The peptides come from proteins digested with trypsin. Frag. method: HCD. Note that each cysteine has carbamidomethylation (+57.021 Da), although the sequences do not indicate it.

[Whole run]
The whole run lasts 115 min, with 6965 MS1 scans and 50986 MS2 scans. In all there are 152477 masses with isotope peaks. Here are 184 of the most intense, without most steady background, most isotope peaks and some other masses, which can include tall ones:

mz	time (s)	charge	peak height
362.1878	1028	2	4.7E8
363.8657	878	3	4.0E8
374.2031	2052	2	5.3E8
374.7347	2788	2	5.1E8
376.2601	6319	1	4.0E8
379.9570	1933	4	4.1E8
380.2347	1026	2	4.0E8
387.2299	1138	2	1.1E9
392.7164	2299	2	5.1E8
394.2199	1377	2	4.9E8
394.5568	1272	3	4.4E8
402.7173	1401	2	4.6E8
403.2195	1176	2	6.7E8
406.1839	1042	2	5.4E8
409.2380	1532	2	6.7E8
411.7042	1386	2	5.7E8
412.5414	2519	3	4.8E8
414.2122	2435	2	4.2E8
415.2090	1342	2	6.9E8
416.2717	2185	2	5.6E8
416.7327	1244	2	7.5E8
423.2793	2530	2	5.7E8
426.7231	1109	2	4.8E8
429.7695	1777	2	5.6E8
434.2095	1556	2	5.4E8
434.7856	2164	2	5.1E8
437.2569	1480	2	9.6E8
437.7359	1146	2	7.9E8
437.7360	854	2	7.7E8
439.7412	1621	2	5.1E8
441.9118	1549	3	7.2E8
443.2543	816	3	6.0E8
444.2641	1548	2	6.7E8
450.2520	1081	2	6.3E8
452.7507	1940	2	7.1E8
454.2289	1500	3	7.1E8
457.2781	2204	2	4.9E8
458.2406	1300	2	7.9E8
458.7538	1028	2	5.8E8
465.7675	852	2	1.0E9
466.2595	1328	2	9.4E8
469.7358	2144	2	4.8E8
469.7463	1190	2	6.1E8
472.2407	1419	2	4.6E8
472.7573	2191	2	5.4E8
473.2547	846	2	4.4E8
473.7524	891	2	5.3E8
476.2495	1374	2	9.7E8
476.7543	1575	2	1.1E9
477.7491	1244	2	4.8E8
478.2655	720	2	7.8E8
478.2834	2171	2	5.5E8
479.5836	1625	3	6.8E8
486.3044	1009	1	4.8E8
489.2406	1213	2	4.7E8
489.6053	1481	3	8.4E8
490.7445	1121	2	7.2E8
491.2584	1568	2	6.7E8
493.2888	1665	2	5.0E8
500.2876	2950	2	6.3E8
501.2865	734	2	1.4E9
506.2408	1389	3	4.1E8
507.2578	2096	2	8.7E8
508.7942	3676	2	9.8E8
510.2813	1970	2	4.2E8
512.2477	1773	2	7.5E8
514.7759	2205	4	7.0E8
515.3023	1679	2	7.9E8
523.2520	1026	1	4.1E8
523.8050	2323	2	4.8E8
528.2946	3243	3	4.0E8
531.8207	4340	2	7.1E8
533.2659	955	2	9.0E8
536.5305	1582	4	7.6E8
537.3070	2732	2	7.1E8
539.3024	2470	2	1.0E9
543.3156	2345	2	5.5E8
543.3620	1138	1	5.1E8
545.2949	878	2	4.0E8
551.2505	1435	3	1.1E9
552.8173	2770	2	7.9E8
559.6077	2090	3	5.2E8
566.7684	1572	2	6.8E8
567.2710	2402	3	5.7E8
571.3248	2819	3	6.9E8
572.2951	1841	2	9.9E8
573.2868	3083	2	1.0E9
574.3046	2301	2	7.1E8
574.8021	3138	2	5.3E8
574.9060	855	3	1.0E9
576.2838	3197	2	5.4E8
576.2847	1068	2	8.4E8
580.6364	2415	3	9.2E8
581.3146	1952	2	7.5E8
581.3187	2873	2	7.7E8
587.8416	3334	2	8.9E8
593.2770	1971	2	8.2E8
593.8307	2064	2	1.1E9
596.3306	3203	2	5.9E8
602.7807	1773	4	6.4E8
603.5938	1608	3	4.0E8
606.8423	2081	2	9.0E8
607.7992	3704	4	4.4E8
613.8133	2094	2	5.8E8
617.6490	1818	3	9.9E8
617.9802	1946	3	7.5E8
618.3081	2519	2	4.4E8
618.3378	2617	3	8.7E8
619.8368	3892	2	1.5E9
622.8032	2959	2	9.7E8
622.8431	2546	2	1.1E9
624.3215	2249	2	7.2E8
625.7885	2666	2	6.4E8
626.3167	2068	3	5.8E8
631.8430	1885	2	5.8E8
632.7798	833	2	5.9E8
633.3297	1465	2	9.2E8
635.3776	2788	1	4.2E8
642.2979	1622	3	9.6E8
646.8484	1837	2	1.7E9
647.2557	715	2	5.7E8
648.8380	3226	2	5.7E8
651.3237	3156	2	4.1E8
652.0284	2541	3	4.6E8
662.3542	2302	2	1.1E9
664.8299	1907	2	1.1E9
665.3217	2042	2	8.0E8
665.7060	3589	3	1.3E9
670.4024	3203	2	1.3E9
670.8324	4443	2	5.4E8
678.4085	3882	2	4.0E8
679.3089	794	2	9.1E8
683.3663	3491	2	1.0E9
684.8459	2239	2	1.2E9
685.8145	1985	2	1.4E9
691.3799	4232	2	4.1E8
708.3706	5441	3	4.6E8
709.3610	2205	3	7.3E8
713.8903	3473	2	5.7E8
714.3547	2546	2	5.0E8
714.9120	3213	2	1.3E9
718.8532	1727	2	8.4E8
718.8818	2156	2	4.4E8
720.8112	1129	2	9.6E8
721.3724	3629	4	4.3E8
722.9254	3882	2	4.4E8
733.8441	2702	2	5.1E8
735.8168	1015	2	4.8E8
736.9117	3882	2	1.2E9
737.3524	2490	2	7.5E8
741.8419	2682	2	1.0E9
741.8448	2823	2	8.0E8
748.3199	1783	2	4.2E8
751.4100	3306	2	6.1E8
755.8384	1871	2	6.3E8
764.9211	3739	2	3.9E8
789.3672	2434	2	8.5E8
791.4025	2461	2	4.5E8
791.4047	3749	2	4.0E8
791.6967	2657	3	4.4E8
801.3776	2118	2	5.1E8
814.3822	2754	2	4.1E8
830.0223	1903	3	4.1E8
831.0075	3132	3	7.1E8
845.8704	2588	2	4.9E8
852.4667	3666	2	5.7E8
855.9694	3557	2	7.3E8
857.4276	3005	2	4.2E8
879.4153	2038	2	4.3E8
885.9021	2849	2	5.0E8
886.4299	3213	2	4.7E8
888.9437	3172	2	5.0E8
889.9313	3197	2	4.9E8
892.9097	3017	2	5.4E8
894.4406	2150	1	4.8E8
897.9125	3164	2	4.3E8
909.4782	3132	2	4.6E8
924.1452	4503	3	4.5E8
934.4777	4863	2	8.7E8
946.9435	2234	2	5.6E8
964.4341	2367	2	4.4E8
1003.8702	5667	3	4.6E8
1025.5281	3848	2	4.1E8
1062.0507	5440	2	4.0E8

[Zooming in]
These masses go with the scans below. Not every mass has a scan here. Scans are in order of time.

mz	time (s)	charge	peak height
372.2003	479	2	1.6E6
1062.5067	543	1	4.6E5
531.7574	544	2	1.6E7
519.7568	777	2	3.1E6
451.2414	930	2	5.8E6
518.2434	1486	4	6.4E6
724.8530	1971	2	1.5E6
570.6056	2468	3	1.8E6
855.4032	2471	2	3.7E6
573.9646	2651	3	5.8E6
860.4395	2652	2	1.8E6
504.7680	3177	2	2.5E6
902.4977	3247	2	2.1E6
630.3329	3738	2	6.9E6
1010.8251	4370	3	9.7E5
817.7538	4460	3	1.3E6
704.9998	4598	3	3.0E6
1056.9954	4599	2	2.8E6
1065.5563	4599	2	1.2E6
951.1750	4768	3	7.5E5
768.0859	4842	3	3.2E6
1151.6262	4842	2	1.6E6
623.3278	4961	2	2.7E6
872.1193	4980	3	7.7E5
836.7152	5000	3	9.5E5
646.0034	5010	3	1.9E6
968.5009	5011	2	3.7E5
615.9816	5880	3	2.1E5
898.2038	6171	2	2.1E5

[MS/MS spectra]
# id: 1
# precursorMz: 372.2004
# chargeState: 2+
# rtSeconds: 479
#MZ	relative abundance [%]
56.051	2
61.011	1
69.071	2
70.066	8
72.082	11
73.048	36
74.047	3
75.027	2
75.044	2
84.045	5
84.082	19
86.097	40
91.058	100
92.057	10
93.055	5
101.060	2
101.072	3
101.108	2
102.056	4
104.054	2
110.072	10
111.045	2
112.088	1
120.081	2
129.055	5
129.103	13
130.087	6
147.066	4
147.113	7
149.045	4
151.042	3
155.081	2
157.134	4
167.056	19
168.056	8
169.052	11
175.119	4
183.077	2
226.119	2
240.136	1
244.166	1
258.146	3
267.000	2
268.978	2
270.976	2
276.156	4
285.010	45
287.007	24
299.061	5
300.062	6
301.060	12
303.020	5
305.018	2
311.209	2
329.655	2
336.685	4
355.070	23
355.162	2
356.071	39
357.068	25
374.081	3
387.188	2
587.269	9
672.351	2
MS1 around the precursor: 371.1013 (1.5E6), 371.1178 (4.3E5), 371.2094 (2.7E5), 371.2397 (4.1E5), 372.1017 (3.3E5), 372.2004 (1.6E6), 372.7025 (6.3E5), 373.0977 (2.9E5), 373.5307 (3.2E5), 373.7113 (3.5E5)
Possible peptides:
#1 APGIEEK	90%
Fragment matches: 147.113: y1 | 276.156: y2 | 672.351: y6 | 336.685: y6++ | 226.119: b3 | 129.103: y1-H2O | 130.087: y1-NH3 | 258.146: y2-H2O | 387.188: y3-H2O | 70.066: imm(P) | 84.045: imm(E-H2O) | 84.082: imm(K-NH3) | 86.097: imm(L/I) | 101.108: imm(K) | 102.056: imm(E)

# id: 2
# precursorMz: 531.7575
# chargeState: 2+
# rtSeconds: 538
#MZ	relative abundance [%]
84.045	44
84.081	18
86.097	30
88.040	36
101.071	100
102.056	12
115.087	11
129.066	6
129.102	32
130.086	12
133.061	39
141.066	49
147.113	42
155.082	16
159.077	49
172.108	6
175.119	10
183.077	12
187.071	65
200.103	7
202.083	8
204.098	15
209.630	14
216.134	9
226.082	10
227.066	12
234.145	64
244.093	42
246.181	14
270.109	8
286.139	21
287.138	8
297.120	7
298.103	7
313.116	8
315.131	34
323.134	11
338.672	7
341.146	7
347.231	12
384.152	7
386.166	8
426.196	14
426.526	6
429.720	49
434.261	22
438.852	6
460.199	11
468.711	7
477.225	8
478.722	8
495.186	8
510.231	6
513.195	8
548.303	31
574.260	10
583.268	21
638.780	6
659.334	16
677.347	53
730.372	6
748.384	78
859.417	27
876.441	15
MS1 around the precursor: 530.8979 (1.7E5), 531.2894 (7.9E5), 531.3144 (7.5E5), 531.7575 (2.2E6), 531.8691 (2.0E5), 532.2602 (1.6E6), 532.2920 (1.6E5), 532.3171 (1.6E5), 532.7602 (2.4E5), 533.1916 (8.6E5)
Possible peptides:
#1 ADQAENSLSK	99%
Fragment matches: 147.113: y1 | 234.145: y2 | 347.231: y3 | 434.261: y4 | 548.303: y5 | 677.347: y6 | 748.384: y7 | 876.441: y8 | 187.071: b2 | 315.131: b3 | 386.166: b4 | 129.102: y1-H2O | 130.086: y1-NH3 | 216.134: y2-H2O | 659.334: y6-H2O | 730.372: y7-H2O | 859.417: y8-NH3 | 429.720: y8-H2O++ | 297.120: b3-H2O | 298.103: b3-NH3 | 159.077: a2 | 287.138: a3 | 172.108: int. QA-CO | 200.103: int. QA | 202.083: int. NS | 244.093: int. DQ | 84.045: imm(E-H2O) | 84.081: imm(K-NH3) | 86.097: imm(L/I) | 88.040: imm(D) | 101.071: imm(Q) | 102.056: imm(E)

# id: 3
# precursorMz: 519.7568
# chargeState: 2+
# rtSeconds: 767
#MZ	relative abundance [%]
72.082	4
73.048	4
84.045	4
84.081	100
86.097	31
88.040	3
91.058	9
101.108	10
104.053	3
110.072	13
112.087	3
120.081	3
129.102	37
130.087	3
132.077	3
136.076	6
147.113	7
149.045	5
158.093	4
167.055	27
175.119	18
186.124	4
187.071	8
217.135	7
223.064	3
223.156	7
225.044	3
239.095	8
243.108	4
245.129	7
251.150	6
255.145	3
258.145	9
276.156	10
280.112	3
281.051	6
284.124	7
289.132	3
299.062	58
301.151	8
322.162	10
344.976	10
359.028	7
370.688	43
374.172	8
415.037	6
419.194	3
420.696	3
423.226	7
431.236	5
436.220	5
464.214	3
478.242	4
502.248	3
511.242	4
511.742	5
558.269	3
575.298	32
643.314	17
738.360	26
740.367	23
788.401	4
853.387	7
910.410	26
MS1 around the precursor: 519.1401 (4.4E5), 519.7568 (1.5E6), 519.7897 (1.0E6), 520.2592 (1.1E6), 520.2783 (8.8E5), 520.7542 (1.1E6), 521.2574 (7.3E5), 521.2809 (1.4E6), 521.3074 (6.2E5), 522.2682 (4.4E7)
Possible peptides:
#1 KGDYPTAMR	99%
Fragment matches: 175.119: y1 | 478.242: y4 | 575.298: y5 | 738.360: y6 | 853.387: y7 | 910.410: y8 | 186.124: b2 | 301.151: b3 | 464.214: b4 | 158.093: y1-NH3 | 289.132: y2-NH3 | 558.269: y5-NH3 | 284.124: b3-NH3 | 101.108: a1 | 436.220: a4 | 511.242: precursor-NH3++ | 84.081: imm(K-NH3) | 88.040: imm(D) | 104.053: imm(M) | 112.087: imm(R-NH3) | 136.076: imm(Y) | 511.742: precursor-NH3++ M+1

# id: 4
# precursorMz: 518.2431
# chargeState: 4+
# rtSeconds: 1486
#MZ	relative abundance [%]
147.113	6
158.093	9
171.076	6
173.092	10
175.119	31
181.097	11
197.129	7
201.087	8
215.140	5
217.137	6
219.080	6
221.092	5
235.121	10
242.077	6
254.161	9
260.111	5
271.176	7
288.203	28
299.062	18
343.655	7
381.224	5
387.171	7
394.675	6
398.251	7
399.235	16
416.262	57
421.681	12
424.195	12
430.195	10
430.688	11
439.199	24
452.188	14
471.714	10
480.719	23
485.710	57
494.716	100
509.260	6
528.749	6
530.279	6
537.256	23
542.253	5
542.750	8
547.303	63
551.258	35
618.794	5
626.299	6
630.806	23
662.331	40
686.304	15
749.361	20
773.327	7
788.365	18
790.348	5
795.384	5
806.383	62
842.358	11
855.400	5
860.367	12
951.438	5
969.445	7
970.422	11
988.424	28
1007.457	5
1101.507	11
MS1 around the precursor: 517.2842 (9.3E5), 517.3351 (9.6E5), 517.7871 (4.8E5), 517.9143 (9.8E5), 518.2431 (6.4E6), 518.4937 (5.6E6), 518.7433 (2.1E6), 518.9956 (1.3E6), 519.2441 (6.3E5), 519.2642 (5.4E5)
Possible peptides:
#1 AENHPHSSQLYGSDMQIR	99%
Fragment matches: 175.119: y1 | 288.203: y2 | 416.262: y3 | 547.303: y4 | 662.331: y5 | 749.361: y6 | 806.383: y7 | 969.445: y8 | 201.087: b2 | 452.188: b4 | 686.304: b6 | 343.655: b6++ | 773.327: b7 | 387.171: b7++ | 860.367: b8 | 430.688: b8++ | 988.424: b9 | 494.716: b9++ | 1101.507: b10 | 551.258: b10++ | 158.093: y1-NH3 | 271.176: y2-NH3 | 398.251: y3-H2O | 399.235: y3-NH3 | 530.279: y4-NH3 | 788.365: y7-H2O | 951.438: y8-H2O | 842.358: b8-H2O | 421.681: b8-H2O++ | 970.422: b9-H2O | 485.710: b9-H2O++ | 542.253: b10-H2O++ | 542.750: b10-NH3++ | 173.092: a2 | 424.195: a4 | 221.092: int. YG | 235.121: int. HP

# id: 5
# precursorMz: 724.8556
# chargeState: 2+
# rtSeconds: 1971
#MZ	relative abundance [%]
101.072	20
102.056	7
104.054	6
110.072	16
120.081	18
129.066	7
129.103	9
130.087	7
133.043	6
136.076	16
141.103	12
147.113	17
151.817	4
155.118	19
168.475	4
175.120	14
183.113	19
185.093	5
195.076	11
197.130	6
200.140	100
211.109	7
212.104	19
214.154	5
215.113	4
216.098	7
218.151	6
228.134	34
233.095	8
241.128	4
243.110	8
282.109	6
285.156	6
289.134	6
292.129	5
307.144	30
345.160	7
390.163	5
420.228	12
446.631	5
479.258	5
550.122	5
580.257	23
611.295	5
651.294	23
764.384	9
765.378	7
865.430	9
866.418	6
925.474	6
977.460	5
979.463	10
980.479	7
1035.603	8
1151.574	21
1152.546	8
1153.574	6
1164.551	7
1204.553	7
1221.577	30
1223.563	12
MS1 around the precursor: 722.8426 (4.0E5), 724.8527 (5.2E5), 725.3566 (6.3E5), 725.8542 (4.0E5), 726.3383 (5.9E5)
Possible peptides:
#1 NIGGQNTLACICK	99%
Fragment matches: 147.113: y1 | 307.144: y2 | 420.228: y3 | 580.257: y4 | 651.294: y5 | 764.384: y6 | 865.430: y7 | 979.463: y8 | 1164.551: y10 | 1221.577: y11 | 611.295: y11++ | 228.134: b2 | 285.156: b3 | 129.103: y1-H2O | 130.087: y1-NH3 | 289.134: y2-H2O | 1204.553: y11-NH3 | 211.109: b2-NH3 | 200.140: a2 | 215.113: int. QN-CO | 216.098: int. NT | 243.110: int. QN | 345.160: int. LAC | 101.072: imm(Q) | 133.043: imm(C(cam))

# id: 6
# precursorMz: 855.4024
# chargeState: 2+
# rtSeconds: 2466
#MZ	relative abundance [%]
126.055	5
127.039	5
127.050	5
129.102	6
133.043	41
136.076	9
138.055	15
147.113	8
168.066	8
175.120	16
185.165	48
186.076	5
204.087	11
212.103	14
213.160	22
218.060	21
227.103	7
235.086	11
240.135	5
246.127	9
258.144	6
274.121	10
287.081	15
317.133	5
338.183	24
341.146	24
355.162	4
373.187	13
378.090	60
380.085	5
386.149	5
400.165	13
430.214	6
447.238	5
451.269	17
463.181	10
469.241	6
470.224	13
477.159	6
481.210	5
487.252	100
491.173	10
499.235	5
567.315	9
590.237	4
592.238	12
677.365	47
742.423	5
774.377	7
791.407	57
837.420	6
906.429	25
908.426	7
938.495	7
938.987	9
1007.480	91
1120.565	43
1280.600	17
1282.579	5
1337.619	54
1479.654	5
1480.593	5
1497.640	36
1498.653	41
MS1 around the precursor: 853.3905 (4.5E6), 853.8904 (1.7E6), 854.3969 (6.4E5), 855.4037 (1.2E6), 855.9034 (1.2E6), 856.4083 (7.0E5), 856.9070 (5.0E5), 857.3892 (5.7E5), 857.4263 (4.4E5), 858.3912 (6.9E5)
Possible peptides:
#1 VICGCITDNPEIYR	99%
Fragment matches: 175.120: y1 | 338.183: y2 | 451.269: y3 | 677.365: y5 | 791.407: y6 | 906.429: y7 | 1007.480: y8 | 1120.565: y9 | 1280.600: y10 | 1337.619: y11 | 1497.640: y12 | 213.160: b2 | 373.187: b3 | 430.214: b4 | 590.237: b5 | 774.377: y6-NH3 | 1479.654: y12-H2O | 185.165: a2 | 212.103: int. NP | 218.060: int. CG | 227.103: int. PE | 246.127: int. IC-CO | 274.121: int. IC | 341.146: int. NPE | 378.090: int. CGC | 491.173: int. ICGC | 133.043: imm(C(cam)) | 136.076: imm(Y) | 1498.653: y12 M+1

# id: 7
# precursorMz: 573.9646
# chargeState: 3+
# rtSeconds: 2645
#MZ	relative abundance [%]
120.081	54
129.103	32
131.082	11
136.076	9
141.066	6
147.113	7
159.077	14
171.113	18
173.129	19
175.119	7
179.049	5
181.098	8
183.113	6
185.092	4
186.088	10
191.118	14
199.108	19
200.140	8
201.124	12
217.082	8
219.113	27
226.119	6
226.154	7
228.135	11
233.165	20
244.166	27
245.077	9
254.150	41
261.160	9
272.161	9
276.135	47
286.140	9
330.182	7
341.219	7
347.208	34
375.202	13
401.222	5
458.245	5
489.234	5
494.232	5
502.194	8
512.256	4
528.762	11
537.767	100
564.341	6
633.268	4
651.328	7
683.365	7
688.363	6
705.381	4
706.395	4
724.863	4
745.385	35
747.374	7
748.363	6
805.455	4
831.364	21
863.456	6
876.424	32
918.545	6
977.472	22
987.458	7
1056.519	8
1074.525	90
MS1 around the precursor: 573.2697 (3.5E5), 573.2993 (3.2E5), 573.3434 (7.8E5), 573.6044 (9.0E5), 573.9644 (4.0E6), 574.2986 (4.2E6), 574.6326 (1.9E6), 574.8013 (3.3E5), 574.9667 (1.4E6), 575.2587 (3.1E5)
Possible peptides:
#1 ASLFAGVPTMGDSNKPK	99%
Fragment matches: 147.113: y1 | 244.166: y2 | 688.363: y6 | 745.385: y7 | 876.424: y8 | 977.472: y9 | 1074.525: y10 | 537.767: y10++ | 651.328: y13++ | 724.863: y14++ | 159.077: b2 | 272.161: b3 | 129.103: y1-H2O | 226.154: y2-H2O | 1056.519: y10-H2O | 528.762: y10-H2O++ | 141.066: b2-H2O | 254.150: b3-H2O | 401.222: b4-H2O | 131.082: a2 | 171.113: int. PT-CO | 173.129: int. SL-CO | 181.098: int. PT-H2O | 183.113: int. SL-H2O | 191.118: int. FA-CO | 199.108: int. PT | 201.124: int. SL | 219.113: int. FA | 228.135: int. AGV | 233.165: int. LF-CO | 261.160: int. LF | 276.135: int. FAG | 375.202: int. FAGV | 502.194: int. PTMGD | 120.081: imm(F)

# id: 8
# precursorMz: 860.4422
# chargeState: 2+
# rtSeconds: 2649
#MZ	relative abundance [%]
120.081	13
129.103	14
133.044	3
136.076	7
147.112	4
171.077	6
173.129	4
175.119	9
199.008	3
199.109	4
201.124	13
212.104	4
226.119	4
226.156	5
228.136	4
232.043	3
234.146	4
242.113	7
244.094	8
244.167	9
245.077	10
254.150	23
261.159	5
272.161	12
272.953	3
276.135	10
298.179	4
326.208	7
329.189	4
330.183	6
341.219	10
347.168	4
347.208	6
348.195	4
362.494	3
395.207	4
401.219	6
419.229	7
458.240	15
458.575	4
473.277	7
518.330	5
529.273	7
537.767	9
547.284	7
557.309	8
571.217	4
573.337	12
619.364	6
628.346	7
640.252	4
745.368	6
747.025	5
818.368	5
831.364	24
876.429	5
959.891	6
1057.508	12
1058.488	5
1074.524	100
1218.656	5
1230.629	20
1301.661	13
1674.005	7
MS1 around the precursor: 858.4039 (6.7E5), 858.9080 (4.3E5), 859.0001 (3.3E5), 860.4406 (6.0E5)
The same neutral mass as scan 7, at another charge and at about the same time. The peaks in common include that scan's b3, y1, y2, y8, y10 and y10++.
Possible peptides:
#1 ASLFAGVPTMGDSNKPK	99%
Fragment matches: 147.112: y1 | 244.167: y2 | 573.337: y5 | 876.429: y8 | 1074.524: y10 | 537.767: y10++ | 1230.629: y12 | 1301.661: y13 | 272.161: b3 | 419.229: b4 | 547.284: b6 | 129.103: y1-H2O | 226.156: y2-H2O | 1057.508: y10-NH3 | 254.150: b3-H2O | 401.219: b4-H2O | 529.273: b6-H2O | 628.346: b7-H2O | 173.129: int. SL-CO | 199.109: int. PT | 201.124: int. SL | 228.136: int. AGV | 261.159: int. LF | 276.135: int. FAG | 298.179: int. VPT | 330.183: int. SLF-H2O | 348.195: int. SLF | 120.081: imm(F)

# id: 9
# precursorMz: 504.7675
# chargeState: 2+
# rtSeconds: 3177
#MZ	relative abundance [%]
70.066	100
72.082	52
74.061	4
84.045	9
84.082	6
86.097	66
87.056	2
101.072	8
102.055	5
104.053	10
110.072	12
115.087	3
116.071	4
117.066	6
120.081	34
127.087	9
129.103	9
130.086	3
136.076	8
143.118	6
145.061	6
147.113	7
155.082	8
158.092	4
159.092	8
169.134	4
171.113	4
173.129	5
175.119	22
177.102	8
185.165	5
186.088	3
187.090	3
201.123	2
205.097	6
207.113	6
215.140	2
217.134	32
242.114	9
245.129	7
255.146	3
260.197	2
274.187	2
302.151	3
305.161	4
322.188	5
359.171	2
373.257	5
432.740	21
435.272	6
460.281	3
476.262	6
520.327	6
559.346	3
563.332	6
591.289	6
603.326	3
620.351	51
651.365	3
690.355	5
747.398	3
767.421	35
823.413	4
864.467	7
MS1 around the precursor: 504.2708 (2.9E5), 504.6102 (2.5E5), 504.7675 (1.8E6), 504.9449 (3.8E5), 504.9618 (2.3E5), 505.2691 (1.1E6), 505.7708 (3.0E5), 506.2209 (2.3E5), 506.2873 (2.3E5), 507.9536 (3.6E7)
Possible peptides:
#1 SGPFGQLFR	50%
#2 SGPFGQIFR	50%
Fragment matches for the leading candidate: 175.119: y1 | 322.188: y2 | 435.272: y3 | 563.332: y4 | 620.351: y5 | 767.421: y6 | 864.467: y7 | 432.740: y7++ | 145.061: b2 | 242.114: b3 | 158.092: y1-NH3 | 305.161: y2-NH3 | 603.326: y5-NH3 | 117.066: a2 | 127.087: int. GP-CO | 155.082: int. GP | 177.102: int. FG-CO | 186.088: int. GQ | 205.097: int. FG | 217.134: int. PF-CO | 245.129: int. PF | 302.151: int. GPF | 359.171: int. GPFG | 70.066: imm(P) | 84.045: imm(Q-NH3) | 86.097: imm(L/I) | 101.072: imm(Q) | 120.081: imm(F)

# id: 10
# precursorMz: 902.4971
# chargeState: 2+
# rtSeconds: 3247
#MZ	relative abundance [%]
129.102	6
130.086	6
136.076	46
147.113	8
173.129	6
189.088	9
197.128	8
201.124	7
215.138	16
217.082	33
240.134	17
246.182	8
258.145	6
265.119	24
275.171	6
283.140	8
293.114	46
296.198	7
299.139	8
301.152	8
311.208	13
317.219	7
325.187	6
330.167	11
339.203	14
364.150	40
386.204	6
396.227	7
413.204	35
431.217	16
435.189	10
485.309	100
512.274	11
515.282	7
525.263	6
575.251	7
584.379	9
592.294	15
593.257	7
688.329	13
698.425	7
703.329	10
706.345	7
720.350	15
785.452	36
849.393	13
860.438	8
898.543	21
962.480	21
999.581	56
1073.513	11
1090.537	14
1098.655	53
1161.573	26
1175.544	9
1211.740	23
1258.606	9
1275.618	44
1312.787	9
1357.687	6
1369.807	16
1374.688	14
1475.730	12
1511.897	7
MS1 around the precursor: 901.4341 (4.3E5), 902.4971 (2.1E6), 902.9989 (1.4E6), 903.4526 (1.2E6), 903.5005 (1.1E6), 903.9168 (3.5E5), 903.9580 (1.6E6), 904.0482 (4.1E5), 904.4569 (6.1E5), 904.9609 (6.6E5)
Possible peptides:
#1 YEAAGTLVTLSNVPAAVK	99%
Fragment matches: 147.113: y1 | 246.182: y2 | 317.219: y3 | 485.309: y5 | 584.379: y6 | 698.425: y7 | 785.452: y8 | 898.543: y9 | 999.581: y10 | 1098.655: y11 | 1211.740: y12 | 1312.787: y13 | 1369.807: y14 | 1511.897: y16 | 293.114: b2 | 364.150: b3 | 435.189: b4 | 593.257: b6 | 706.345: b7 | 129.102: y1-H2O | 130.086: y1-NH3 | 575.251: b6-H2O | 688.329: b7-H2O | 265.119: a2 | 173.129: int. VT-CO | 197.128: int. VP | 201.124: int. VT | 215.138: int. TL | 240.134: int. PAA | 283.140: int. SNV-H2O | 301.152: int. SNV | 339.203: int. VPAA | 136.076: imm(Y)
Looks chimeric with: SEITVNAQLEQSTEQK (2+, m/z 902.95): 217.082: b2 | 275.171: y2 | 330.167: b3 | 431.217: b4 | 592.294: y5 | 720.350: y6 | 849.393: y7 | 962.480: y8 | 1090.537: y9 | 1161.573: y10 | 1275.618: y11 | 1374.688: y12 | 1475.730: y13

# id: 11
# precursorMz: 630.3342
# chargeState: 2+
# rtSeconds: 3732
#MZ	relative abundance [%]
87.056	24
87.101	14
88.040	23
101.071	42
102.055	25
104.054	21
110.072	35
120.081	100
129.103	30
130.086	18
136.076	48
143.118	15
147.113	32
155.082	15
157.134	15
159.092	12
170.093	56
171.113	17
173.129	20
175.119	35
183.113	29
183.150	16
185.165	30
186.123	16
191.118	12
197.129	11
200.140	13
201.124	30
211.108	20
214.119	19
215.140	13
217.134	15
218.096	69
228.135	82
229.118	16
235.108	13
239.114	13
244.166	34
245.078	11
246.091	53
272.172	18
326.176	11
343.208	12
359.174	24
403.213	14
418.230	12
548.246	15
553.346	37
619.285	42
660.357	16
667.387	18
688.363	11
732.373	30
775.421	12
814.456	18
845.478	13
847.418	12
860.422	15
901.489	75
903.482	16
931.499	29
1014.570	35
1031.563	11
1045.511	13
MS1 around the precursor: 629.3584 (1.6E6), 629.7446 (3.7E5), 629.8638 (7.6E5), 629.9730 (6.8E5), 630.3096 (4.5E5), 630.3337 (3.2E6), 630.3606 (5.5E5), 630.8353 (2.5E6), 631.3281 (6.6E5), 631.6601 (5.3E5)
Possible peptides:
#1 NMISFNPIAPR	99%
Fragment matches: 175.119: y1 | 272.172: y2 | 343.208: y3 | 553.346: y5 | 667.387: y6 | 814.456: y7 | 901.489: y8 | 1014.570: y9 | 246.091: b2 | 359.174: b3 | 87.056: a1 | 218.096: a2 | 104.054: imm(M) | 120.081: imm(F)

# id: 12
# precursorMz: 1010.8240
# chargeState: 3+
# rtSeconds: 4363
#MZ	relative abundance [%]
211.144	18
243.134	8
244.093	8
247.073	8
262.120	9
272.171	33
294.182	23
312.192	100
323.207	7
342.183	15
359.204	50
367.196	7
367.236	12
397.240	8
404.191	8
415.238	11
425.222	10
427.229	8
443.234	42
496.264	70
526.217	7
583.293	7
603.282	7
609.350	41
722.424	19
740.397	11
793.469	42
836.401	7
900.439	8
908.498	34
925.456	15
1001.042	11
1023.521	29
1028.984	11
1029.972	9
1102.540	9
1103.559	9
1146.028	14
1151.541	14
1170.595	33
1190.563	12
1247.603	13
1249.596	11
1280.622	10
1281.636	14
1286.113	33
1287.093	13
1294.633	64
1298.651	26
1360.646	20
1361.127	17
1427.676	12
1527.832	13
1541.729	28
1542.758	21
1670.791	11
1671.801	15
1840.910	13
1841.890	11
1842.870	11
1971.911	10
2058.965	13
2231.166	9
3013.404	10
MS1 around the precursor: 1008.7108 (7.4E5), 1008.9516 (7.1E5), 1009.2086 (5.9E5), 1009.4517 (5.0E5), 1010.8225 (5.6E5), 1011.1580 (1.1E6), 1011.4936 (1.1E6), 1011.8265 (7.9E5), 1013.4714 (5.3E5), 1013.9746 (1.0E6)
Possible peptides:
#1 TPIMPSISFSEGLENEQFDDALIHSPR	99%
Fragment matches: 272.171: y2 | 359.204: y3 | 496.264: y4 | 609.350: y5 | 722.424: y6 | 793.469: y7 | 397.240: y7++ | 908.498: y8 | 1023.521: y9 | 1170.595: y10 | 1298.651: y11 | 1427.676: y12 | 1541.729: y13 | 1670.791: y14 | 1840.910: y16 | 1028.984: y18++ | 1146.028: y20++ | 1294.633: y23++ | 312.192: b3 | 443.234: b4 | 740.397: b7 | 1190.563: b11 | 1247.603: b12 | 342.183: y3-NH3 | 1280.622: y11-H2O | 1281.636: y11-NH3 | 1286.113: y23-NH3++ | 294.182: b3-H2O | 425.222: b4-H2O | 1842.870: b17-H2O | 415.238: a4 | 211.144: int. PI | 243.134: int. LE | 244.093: int. EN | 1671.801: y14 M+1

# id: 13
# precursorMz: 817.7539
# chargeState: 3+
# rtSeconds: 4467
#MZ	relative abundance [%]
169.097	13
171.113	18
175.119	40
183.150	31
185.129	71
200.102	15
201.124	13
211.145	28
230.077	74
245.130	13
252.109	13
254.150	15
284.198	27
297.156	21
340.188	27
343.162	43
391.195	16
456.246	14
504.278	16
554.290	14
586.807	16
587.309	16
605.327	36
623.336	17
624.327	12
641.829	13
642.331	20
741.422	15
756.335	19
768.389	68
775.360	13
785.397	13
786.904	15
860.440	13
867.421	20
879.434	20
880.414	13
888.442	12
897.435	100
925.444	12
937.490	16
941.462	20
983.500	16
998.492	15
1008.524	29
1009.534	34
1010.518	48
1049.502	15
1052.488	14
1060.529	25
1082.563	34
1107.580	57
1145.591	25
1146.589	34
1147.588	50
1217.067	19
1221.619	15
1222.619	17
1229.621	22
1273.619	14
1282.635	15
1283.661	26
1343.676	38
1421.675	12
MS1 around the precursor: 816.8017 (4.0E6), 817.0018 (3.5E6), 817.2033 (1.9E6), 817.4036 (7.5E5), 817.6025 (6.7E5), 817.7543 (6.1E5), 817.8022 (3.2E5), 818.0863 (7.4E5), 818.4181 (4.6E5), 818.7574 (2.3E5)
Possible peptides:
#1 DNIIIYHNVFNPLEYTISER picked at isotope +1	99%
Fragment matches: 175.119: y1 | 391.195: y3 | 504.278: y4 | 605.327: y5 | 768.389: y6 | 897.435: y7 | 1010.518: y8 | 1107.580: y9 | 554.290: y9++ | 1221.619: y10 | 941.462: y15++ | 230.077: b2 | 343.162: b3 | 456.246: b4 | 983.500: b8 | 1082.563: b9 | 1229.621: b10 | 1343.676: b11 | 587.309: y5-H2O | 879.434: y7-H2O | 880.414: y7-NH3 | 183.150: int. PL-CO | 201.124: int. IS | 211.145: int. PL | 252.109: int. HN | 340.188: int. PLE | 1222.619: y10 M+1

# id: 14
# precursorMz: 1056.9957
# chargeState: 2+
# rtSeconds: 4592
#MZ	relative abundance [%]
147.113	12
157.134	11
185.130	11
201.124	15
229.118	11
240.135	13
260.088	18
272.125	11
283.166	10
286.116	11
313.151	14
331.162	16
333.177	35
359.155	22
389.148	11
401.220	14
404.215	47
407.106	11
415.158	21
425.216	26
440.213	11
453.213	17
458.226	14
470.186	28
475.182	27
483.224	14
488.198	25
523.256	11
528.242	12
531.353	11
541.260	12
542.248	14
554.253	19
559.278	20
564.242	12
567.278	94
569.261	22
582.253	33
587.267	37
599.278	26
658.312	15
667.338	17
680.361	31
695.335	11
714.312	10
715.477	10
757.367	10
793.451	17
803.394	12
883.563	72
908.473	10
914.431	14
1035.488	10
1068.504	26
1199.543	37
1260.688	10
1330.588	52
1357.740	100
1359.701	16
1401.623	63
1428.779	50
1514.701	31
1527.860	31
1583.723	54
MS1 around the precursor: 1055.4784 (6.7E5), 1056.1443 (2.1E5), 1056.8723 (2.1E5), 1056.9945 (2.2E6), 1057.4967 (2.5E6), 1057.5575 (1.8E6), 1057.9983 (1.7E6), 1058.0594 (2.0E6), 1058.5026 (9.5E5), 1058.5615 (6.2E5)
Possible peptides:
#1 ALGGGNELAMMCDIIYAGEK	99%
Fragment matches: 147.113: y1 | 333.177: y3 | 404.215: y4 | 567.278: y5 | 680.361: y6 | 793.451: y7 | 908.473: y8 | 1068.504: y9 | 1199.543: y10 | 1330.588: y11 | 1401.623: y12 | 1514.701: y13 | 185.130: b2 | 599.278: b7 | 453.213: b6-NH3 | 582.253: b7-NH3 | 695.335: b8-NH3 | 157.134: a2 | 286.116: int. GGGN | 389.148: int. CDI | 407.106: int. MCD

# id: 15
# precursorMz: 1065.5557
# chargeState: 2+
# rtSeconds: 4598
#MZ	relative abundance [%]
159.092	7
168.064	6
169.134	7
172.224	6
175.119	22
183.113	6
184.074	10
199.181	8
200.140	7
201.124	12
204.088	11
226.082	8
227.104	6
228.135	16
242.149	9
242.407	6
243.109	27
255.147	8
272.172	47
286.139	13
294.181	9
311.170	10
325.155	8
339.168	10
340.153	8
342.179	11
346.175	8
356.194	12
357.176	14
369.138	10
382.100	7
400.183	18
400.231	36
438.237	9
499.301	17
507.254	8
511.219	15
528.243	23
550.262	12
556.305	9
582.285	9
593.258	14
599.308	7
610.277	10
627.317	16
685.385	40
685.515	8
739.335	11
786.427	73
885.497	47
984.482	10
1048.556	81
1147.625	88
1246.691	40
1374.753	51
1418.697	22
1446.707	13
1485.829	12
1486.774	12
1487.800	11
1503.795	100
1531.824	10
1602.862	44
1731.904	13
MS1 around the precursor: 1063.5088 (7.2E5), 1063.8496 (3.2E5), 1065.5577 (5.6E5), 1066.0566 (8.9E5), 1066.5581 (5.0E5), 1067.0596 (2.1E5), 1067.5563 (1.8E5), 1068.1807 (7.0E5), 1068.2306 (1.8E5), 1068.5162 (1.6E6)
Possible peptides:
#1 GDINQVEQVVYVTWVQPR	99%
Fragment matches: 175.119: y1 | 272.172: y2 | 400.231: y3 | 499.301: y4 | 685.385: y5 | 786.427: y6 | 885.497: y7 | 1048.556: y8 | 1147.625: y9 | 1246.691: y10 | 1374.753: y11 | 1503.795: y12 | 1602.862: y13 | 286.139: b3 | 400.183: b4 | 528.243: b5 | 627.317: b6 | 255.147: y2-NH3 | 1486.774: y12-NH3 | 511.219: b5-NH3 | 610.277: b6-NH3 | 739.335: b7-NH3 | 183.113: int. VT-H2O | 200.140: int. IN-CO | 201.124: int. VT | 228.135: int. IN | 243.109: int. NQ | 339.168: int. QVE-H2O | 342.179: int. NQV | 356.194: int. INQ | 357.176: int. QVE | 159.092: imm(W)

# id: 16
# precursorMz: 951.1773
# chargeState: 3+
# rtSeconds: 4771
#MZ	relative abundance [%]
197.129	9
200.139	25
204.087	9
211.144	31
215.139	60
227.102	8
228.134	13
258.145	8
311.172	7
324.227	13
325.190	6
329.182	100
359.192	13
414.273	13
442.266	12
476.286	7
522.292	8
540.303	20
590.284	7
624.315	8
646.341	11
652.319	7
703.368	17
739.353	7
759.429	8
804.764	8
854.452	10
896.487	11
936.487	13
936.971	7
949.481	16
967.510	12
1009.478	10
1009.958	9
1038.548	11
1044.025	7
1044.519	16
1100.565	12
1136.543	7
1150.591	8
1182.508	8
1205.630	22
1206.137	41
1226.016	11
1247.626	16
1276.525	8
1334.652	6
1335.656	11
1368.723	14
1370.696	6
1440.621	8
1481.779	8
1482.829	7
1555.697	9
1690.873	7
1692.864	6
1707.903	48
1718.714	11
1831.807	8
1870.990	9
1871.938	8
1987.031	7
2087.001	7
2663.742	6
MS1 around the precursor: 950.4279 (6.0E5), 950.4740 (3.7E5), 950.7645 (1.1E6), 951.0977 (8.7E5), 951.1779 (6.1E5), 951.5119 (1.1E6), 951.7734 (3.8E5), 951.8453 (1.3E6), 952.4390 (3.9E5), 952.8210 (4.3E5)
Possible peptides:
#1 TLNIPILTDYPELTTQAAHLEELQK	99%
Fragment matches: 646.341: y5 | 759.429: y6 | 896.487: y7 | 967.510: y8 | 1038.548: y9 | 1368.723: y12 | 1481.779: y13 | 1707.903: y15 | 854.452: y15++ | 1870.990: y16 | 2087.001: y18 | 1044.025: y18++ | 1100.565: y19++ | 1205.630: y21++ | 215.139: b2 | 329.182: b3 | 442.266: b4 | 1370.696: b12 | 258.145: y2-NH3 | 1690.873: y15-NH3 | 197.129: b2-H2O | 311.172: b3-H2O | 522.292: b5-NH3 | 414.273: a4 | 200.139: int. LN-CO | 211.144: int. IP | 227.102: int. PE | 228.134: int. LN | 324.227: int. IPI | 325.190: int. NIP | 540.303: int. PILTD | 703.368: int. PILTDY | 1206.137: y21++ M+1

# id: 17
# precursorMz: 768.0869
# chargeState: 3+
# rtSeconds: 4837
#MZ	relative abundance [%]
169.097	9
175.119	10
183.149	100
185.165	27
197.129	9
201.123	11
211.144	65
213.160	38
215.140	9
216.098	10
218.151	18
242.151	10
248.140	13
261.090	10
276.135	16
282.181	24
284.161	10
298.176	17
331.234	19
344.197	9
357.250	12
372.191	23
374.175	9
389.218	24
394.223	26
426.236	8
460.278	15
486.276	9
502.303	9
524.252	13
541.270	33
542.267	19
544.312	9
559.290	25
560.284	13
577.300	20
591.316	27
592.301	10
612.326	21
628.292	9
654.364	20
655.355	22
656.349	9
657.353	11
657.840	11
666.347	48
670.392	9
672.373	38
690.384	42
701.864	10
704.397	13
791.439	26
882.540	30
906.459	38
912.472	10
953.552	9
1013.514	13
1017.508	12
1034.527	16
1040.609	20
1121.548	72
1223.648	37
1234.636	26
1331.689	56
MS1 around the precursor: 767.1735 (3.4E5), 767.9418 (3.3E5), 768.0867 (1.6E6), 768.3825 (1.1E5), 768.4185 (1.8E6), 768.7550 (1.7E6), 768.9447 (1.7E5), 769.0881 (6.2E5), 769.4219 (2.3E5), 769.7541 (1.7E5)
Possible peptides:
#1 QFISTLPIAPLSQDSIMELAK	99%
Fragment matches: 218.151: y2 | 331.234: y3 | 460.278: y4 | 591.316: y5 | 704.397: y6 | 791.439: y7 | 906.459: y8 | 1034.527: y9 | 1121.548: y10 | 1234.636: y11 | 1331.689: y12 | 666.347: y12++ | 701.864: y13++ | 276.135: b2 | 389.218: b3 | 577.300: b5 | 690.384: b6 | 201.123: y2-NH3 | 344.197: y6-NH3++ | 1017.508: y9-NH3 | 657.353: y12-H2O++ | 657.840: y12-NH3++ | 372.191: b3-NH3 | 559.290: b5-H2O | 672.373: b6-H2O | 953.552: b9-H2O | 248.140: a2 | 169.097: int. AP | 183.149: int. LP-CO | 197.129: int. TL-H2O | 211.144: int. LP | 215.140: int. TL | 216.098: int. SQ | 261.090: int. ME | 282.181: int. PIA | 298.176: int. PLS | 374.175: int. IME | 426.236: int. PLSQ | 628.292: int. PLSQDS

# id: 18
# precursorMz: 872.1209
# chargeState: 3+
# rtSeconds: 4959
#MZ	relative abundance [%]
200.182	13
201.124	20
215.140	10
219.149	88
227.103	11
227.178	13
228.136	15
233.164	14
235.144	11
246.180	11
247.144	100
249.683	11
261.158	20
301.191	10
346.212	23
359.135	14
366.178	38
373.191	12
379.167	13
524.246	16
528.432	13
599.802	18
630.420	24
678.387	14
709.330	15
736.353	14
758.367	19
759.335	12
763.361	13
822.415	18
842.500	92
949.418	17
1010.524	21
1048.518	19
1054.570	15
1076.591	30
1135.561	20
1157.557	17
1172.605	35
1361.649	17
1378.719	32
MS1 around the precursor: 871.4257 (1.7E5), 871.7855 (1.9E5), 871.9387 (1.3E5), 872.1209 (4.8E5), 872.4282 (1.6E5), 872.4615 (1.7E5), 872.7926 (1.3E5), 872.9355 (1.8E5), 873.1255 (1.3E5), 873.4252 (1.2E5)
Possible peptides:
#1 VFVYFTDHGAVGMISFPDGILTVK picked at isotope +1	90%
Fragment matches: 246.180: y2 | 630.420: y6 | 842.500: y8 | 1076.591: y10 | 247.144: b2 | 346.212: b3 | 219.149: a2 | 228.136: int. GAV

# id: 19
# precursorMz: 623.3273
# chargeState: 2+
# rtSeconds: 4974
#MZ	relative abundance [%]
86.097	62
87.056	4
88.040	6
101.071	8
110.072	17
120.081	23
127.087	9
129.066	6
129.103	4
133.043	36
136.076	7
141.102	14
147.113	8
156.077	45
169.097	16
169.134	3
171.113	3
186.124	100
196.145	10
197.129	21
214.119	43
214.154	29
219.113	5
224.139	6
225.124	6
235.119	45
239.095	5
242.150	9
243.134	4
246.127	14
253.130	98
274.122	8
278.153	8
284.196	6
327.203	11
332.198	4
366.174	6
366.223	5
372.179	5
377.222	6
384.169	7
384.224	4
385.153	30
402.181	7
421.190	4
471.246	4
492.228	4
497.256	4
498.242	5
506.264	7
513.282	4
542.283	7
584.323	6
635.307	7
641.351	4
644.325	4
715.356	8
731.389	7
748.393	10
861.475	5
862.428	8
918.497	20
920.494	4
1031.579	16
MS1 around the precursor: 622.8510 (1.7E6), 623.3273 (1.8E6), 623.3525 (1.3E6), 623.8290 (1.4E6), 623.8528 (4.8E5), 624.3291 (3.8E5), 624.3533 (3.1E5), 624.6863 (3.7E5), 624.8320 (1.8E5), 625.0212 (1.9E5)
Possible peptides:
#1 QLCIFAFLPH	99%
Fragment matches: 156.077: y1 | 253.130: y2 | 513.282: y4 | 584.323: y5 | 731.389: y6 | 242.150: b2 | 402.181: b3 | 235.119: y2-H2O | 224.139: b2-H2O | 225.124: b2-NH3 | 384.169: b3-H2O | 385.153: b3-NH3 | 497.256: b4-H2O | 498.242: b4-NH3 | 644.325: b5-H2O | 715.356: b6-H2O | 862.428: b7-H2O | 101.071: a1 | 214.154: a2 | 219.113: int. FA | 246.127: int. LC-CO | 274.122: int. LC | 332.198: int. IFA | 421.190: int. CIF | 492.228: int. CIFA | 86.097: imm(L/I) | 110.072: imm(H) | 120.081: imm(F) | 133.043: imm(C(cam))

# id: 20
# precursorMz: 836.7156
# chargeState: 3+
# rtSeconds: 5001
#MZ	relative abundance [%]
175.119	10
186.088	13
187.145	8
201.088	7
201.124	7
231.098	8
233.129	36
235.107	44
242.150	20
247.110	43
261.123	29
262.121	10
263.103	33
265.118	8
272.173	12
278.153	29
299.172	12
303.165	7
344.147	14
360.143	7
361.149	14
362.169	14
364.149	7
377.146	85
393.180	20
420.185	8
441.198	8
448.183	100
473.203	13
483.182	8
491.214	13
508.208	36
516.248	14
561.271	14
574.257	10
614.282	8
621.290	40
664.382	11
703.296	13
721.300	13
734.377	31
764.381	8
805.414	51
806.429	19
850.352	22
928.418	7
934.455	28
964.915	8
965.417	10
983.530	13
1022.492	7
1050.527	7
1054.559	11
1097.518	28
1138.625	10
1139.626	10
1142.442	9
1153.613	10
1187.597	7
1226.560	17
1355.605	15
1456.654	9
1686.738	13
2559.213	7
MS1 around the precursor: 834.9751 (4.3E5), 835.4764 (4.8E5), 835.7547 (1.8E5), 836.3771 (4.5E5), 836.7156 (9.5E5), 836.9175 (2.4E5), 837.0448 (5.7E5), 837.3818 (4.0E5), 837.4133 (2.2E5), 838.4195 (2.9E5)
Possible peptides:
#1 DFNAIPYTETEEYEALLDDMK picked at isotope +1	99%
Fragment matches: 278.153: y2 | 393.180: y3 | 508.208: y4 | 621.290: y5 | 734.377: y6 | 805.414: y7 | 934.455: y8 | 1097.518: y9 | 1226.560: y10 | 1355.605: y11 | 1456.654: y12 | 1686.738: y14 | 263.103: b2 | 377.146: b3 | 448.183: b4 | 561.271: b5 | 261.123: y2-NH3 | 965.417: y16-NH3++ | 235.107: a2 | 420.185: a4 | 186.088: int. NA | 201.088: int. EA | 231.098: int. TE | 262.121: int. FN | 265.118: int. YT | 299.172: int. NAI | 344.147: int. LDD | 360.143: int. ETE | 362.169: int. PYT | 364.149: int. YEA | 491.214: int. PYTE | 721.300: int. PYTETE

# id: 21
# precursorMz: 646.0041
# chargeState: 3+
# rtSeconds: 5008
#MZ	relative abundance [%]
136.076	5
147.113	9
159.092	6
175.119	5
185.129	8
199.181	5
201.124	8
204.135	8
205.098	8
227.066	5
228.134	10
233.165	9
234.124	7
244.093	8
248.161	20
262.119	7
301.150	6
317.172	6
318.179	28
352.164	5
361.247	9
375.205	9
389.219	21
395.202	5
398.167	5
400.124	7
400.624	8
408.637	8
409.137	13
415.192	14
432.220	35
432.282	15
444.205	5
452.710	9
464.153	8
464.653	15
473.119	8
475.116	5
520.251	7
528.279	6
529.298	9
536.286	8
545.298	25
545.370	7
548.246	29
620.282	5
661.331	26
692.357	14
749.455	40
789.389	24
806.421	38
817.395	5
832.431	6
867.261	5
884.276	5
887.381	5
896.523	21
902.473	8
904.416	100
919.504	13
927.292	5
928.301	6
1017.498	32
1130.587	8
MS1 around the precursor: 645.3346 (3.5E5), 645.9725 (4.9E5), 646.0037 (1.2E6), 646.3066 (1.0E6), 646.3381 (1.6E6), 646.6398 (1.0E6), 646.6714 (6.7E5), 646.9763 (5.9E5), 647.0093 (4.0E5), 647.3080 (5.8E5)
Possible peptides:
#1 FRDEIQDLLNFINNGK	99%
Fragment matches: 147.113: y1 | 204.135: y2 | 318.179: y3 | 432.220: y4 | 545.298: y5 | 806.421: y7 | 919.504: y8 | 548.246: b4 | 661.331: b5 | 789.389: b6 | 395.202: b6++ | 904.416: b7 | 452.710: b7++ | 1017.498: b8 | 1130.587: b9 | 301.150: y3-NH3 | 415.192: y4-NH3 | 528.279: y5-NH3 | 902.473: y8-NH3 | 887.381: b7-NH3 | 444.205: b7-NH3++ | 520.251: a4 | 228.134: int. LN | 234.124: int. NF-CO | 244.093: int. QD | 262.119: int. NF | 375.205: int. LNF

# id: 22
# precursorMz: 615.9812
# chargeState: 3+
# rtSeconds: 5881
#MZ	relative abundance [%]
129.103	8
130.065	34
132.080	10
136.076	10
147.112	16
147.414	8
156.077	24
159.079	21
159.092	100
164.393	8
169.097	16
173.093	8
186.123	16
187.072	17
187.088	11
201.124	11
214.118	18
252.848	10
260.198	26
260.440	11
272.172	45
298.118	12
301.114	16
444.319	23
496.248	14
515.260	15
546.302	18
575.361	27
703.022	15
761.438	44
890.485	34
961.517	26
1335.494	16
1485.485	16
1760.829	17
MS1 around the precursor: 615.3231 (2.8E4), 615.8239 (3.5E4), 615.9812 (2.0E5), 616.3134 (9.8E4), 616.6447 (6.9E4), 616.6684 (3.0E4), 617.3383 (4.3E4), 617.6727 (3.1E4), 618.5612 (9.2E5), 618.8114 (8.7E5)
Possible peptides:
#1 GENVEGLWAEWMALIK	99%
Fragment matches: 147.112: y1 | 260.198: y2 | 444.319: y4 | 575.361: y5 | 761.438: y6 | 890.485: y7 | 961.517: y8 | 187.072: b2 | 301.114: b3 | 129.103: y1-H2O | 159.079: a2 | 186.123: int. NV-CO | 214.118: int. NV | 159.092: imm(W)

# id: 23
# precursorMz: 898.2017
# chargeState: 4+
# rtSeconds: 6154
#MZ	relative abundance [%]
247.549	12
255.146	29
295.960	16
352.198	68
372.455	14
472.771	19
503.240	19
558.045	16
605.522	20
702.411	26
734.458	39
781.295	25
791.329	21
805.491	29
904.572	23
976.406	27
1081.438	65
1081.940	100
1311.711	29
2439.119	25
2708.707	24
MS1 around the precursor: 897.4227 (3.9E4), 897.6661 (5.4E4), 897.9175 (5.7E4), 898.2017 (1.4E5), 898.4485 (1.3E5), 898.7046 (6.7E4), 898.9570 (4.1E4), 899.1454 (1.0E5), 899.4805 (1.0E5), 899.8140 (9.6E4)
Possible peptides:
#1 YSHIDM(+15.99)GGCSGDHPSVSFPNPLVTLVAGLVLPHV picked at isotope +1	45%
#2 YSHIDMGGCSGDHP(+15.99)SVSFPNPLVTLVAGLVLPHV picked at isotope +1	5%
#3 YSHIDMGGCSGDHPSVSFP(+15.99)NPLVTLVAGLVLPHV picked at isotope +1	5%
#4 anything else	45%
Fragment matches for the leading candidate: 255.146: y2 | 352.198: y3 | 734.458: y7 | 805.491: y8 | 904.572: y9 | 1081.438: b20++ | 791.329: b22+++ | 1081.940: b20++ M+1

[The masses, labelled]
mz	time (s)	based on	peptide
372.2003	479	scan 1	APGIEEK
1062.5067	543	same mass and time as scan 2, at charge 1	ADQAENSLSK
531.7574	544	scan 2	ADQAENSLSK
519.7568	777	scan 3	KGDYPTAMR
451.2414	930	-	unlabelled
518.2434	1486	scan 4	AENHPHSSQLYGSDMQIR
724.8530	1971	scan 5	NIGGQNTLACICK
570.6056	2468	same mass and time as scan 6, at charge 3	VICGCITDNPEIYR
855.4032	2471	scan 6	VICGCITDNPEIYR
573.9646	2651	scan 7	ASLFAGVPTMGDSNKPK
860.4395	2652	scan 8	ASLFAGVPTMGDSNKPK
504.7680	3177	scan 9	SGPFGQLFR (I or L uncertain)
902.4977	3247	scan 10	YEAAGTLVTLSNVPAAVK
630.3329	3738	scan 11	NMISFNPIAPR
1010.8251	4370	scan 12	TPIMPSISFSEGLENEQFDDALIHSPR
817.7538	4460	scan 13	DNIIIYHNVFNPLEYTISER picked at isotope +1
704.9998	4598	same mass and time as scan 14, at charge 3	ALGGGNELAMMCDIIYAGEK
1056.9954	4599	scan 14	ALGGGNELAMMCDIIYAGEK
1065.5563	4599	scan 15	GDINQVEQVVYVTWVQPR
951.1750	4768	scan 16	TLNIPILTDYPELTTQAAHLEELQK
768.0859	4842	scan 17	QFISTLPIAPLSQDSIMELAK
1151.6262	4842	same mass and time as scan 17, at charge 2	QFISTLPIAPLSQDSIMELAK
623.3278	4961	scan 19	QLCIFAFLPH
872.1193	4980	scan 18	VFVYFTDHGAVGMISFPDGILTVK picked at isotope +1
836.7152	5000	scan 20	DFNAIPYTETEEYEALLDDMK picked at isotope +1
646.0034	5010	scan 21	FRDEIQDLLNFINNGK
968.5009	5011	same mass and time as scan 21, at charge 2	FRDEIQDLLNFINNGK
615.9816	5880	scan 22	GENVEGLWAEWMALIK
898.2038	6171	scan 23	YSHIDM(+15.99)GGCSGDHPSVSFPNPLVTLVAGLVLPHV picked at isotope +1 (only a guess)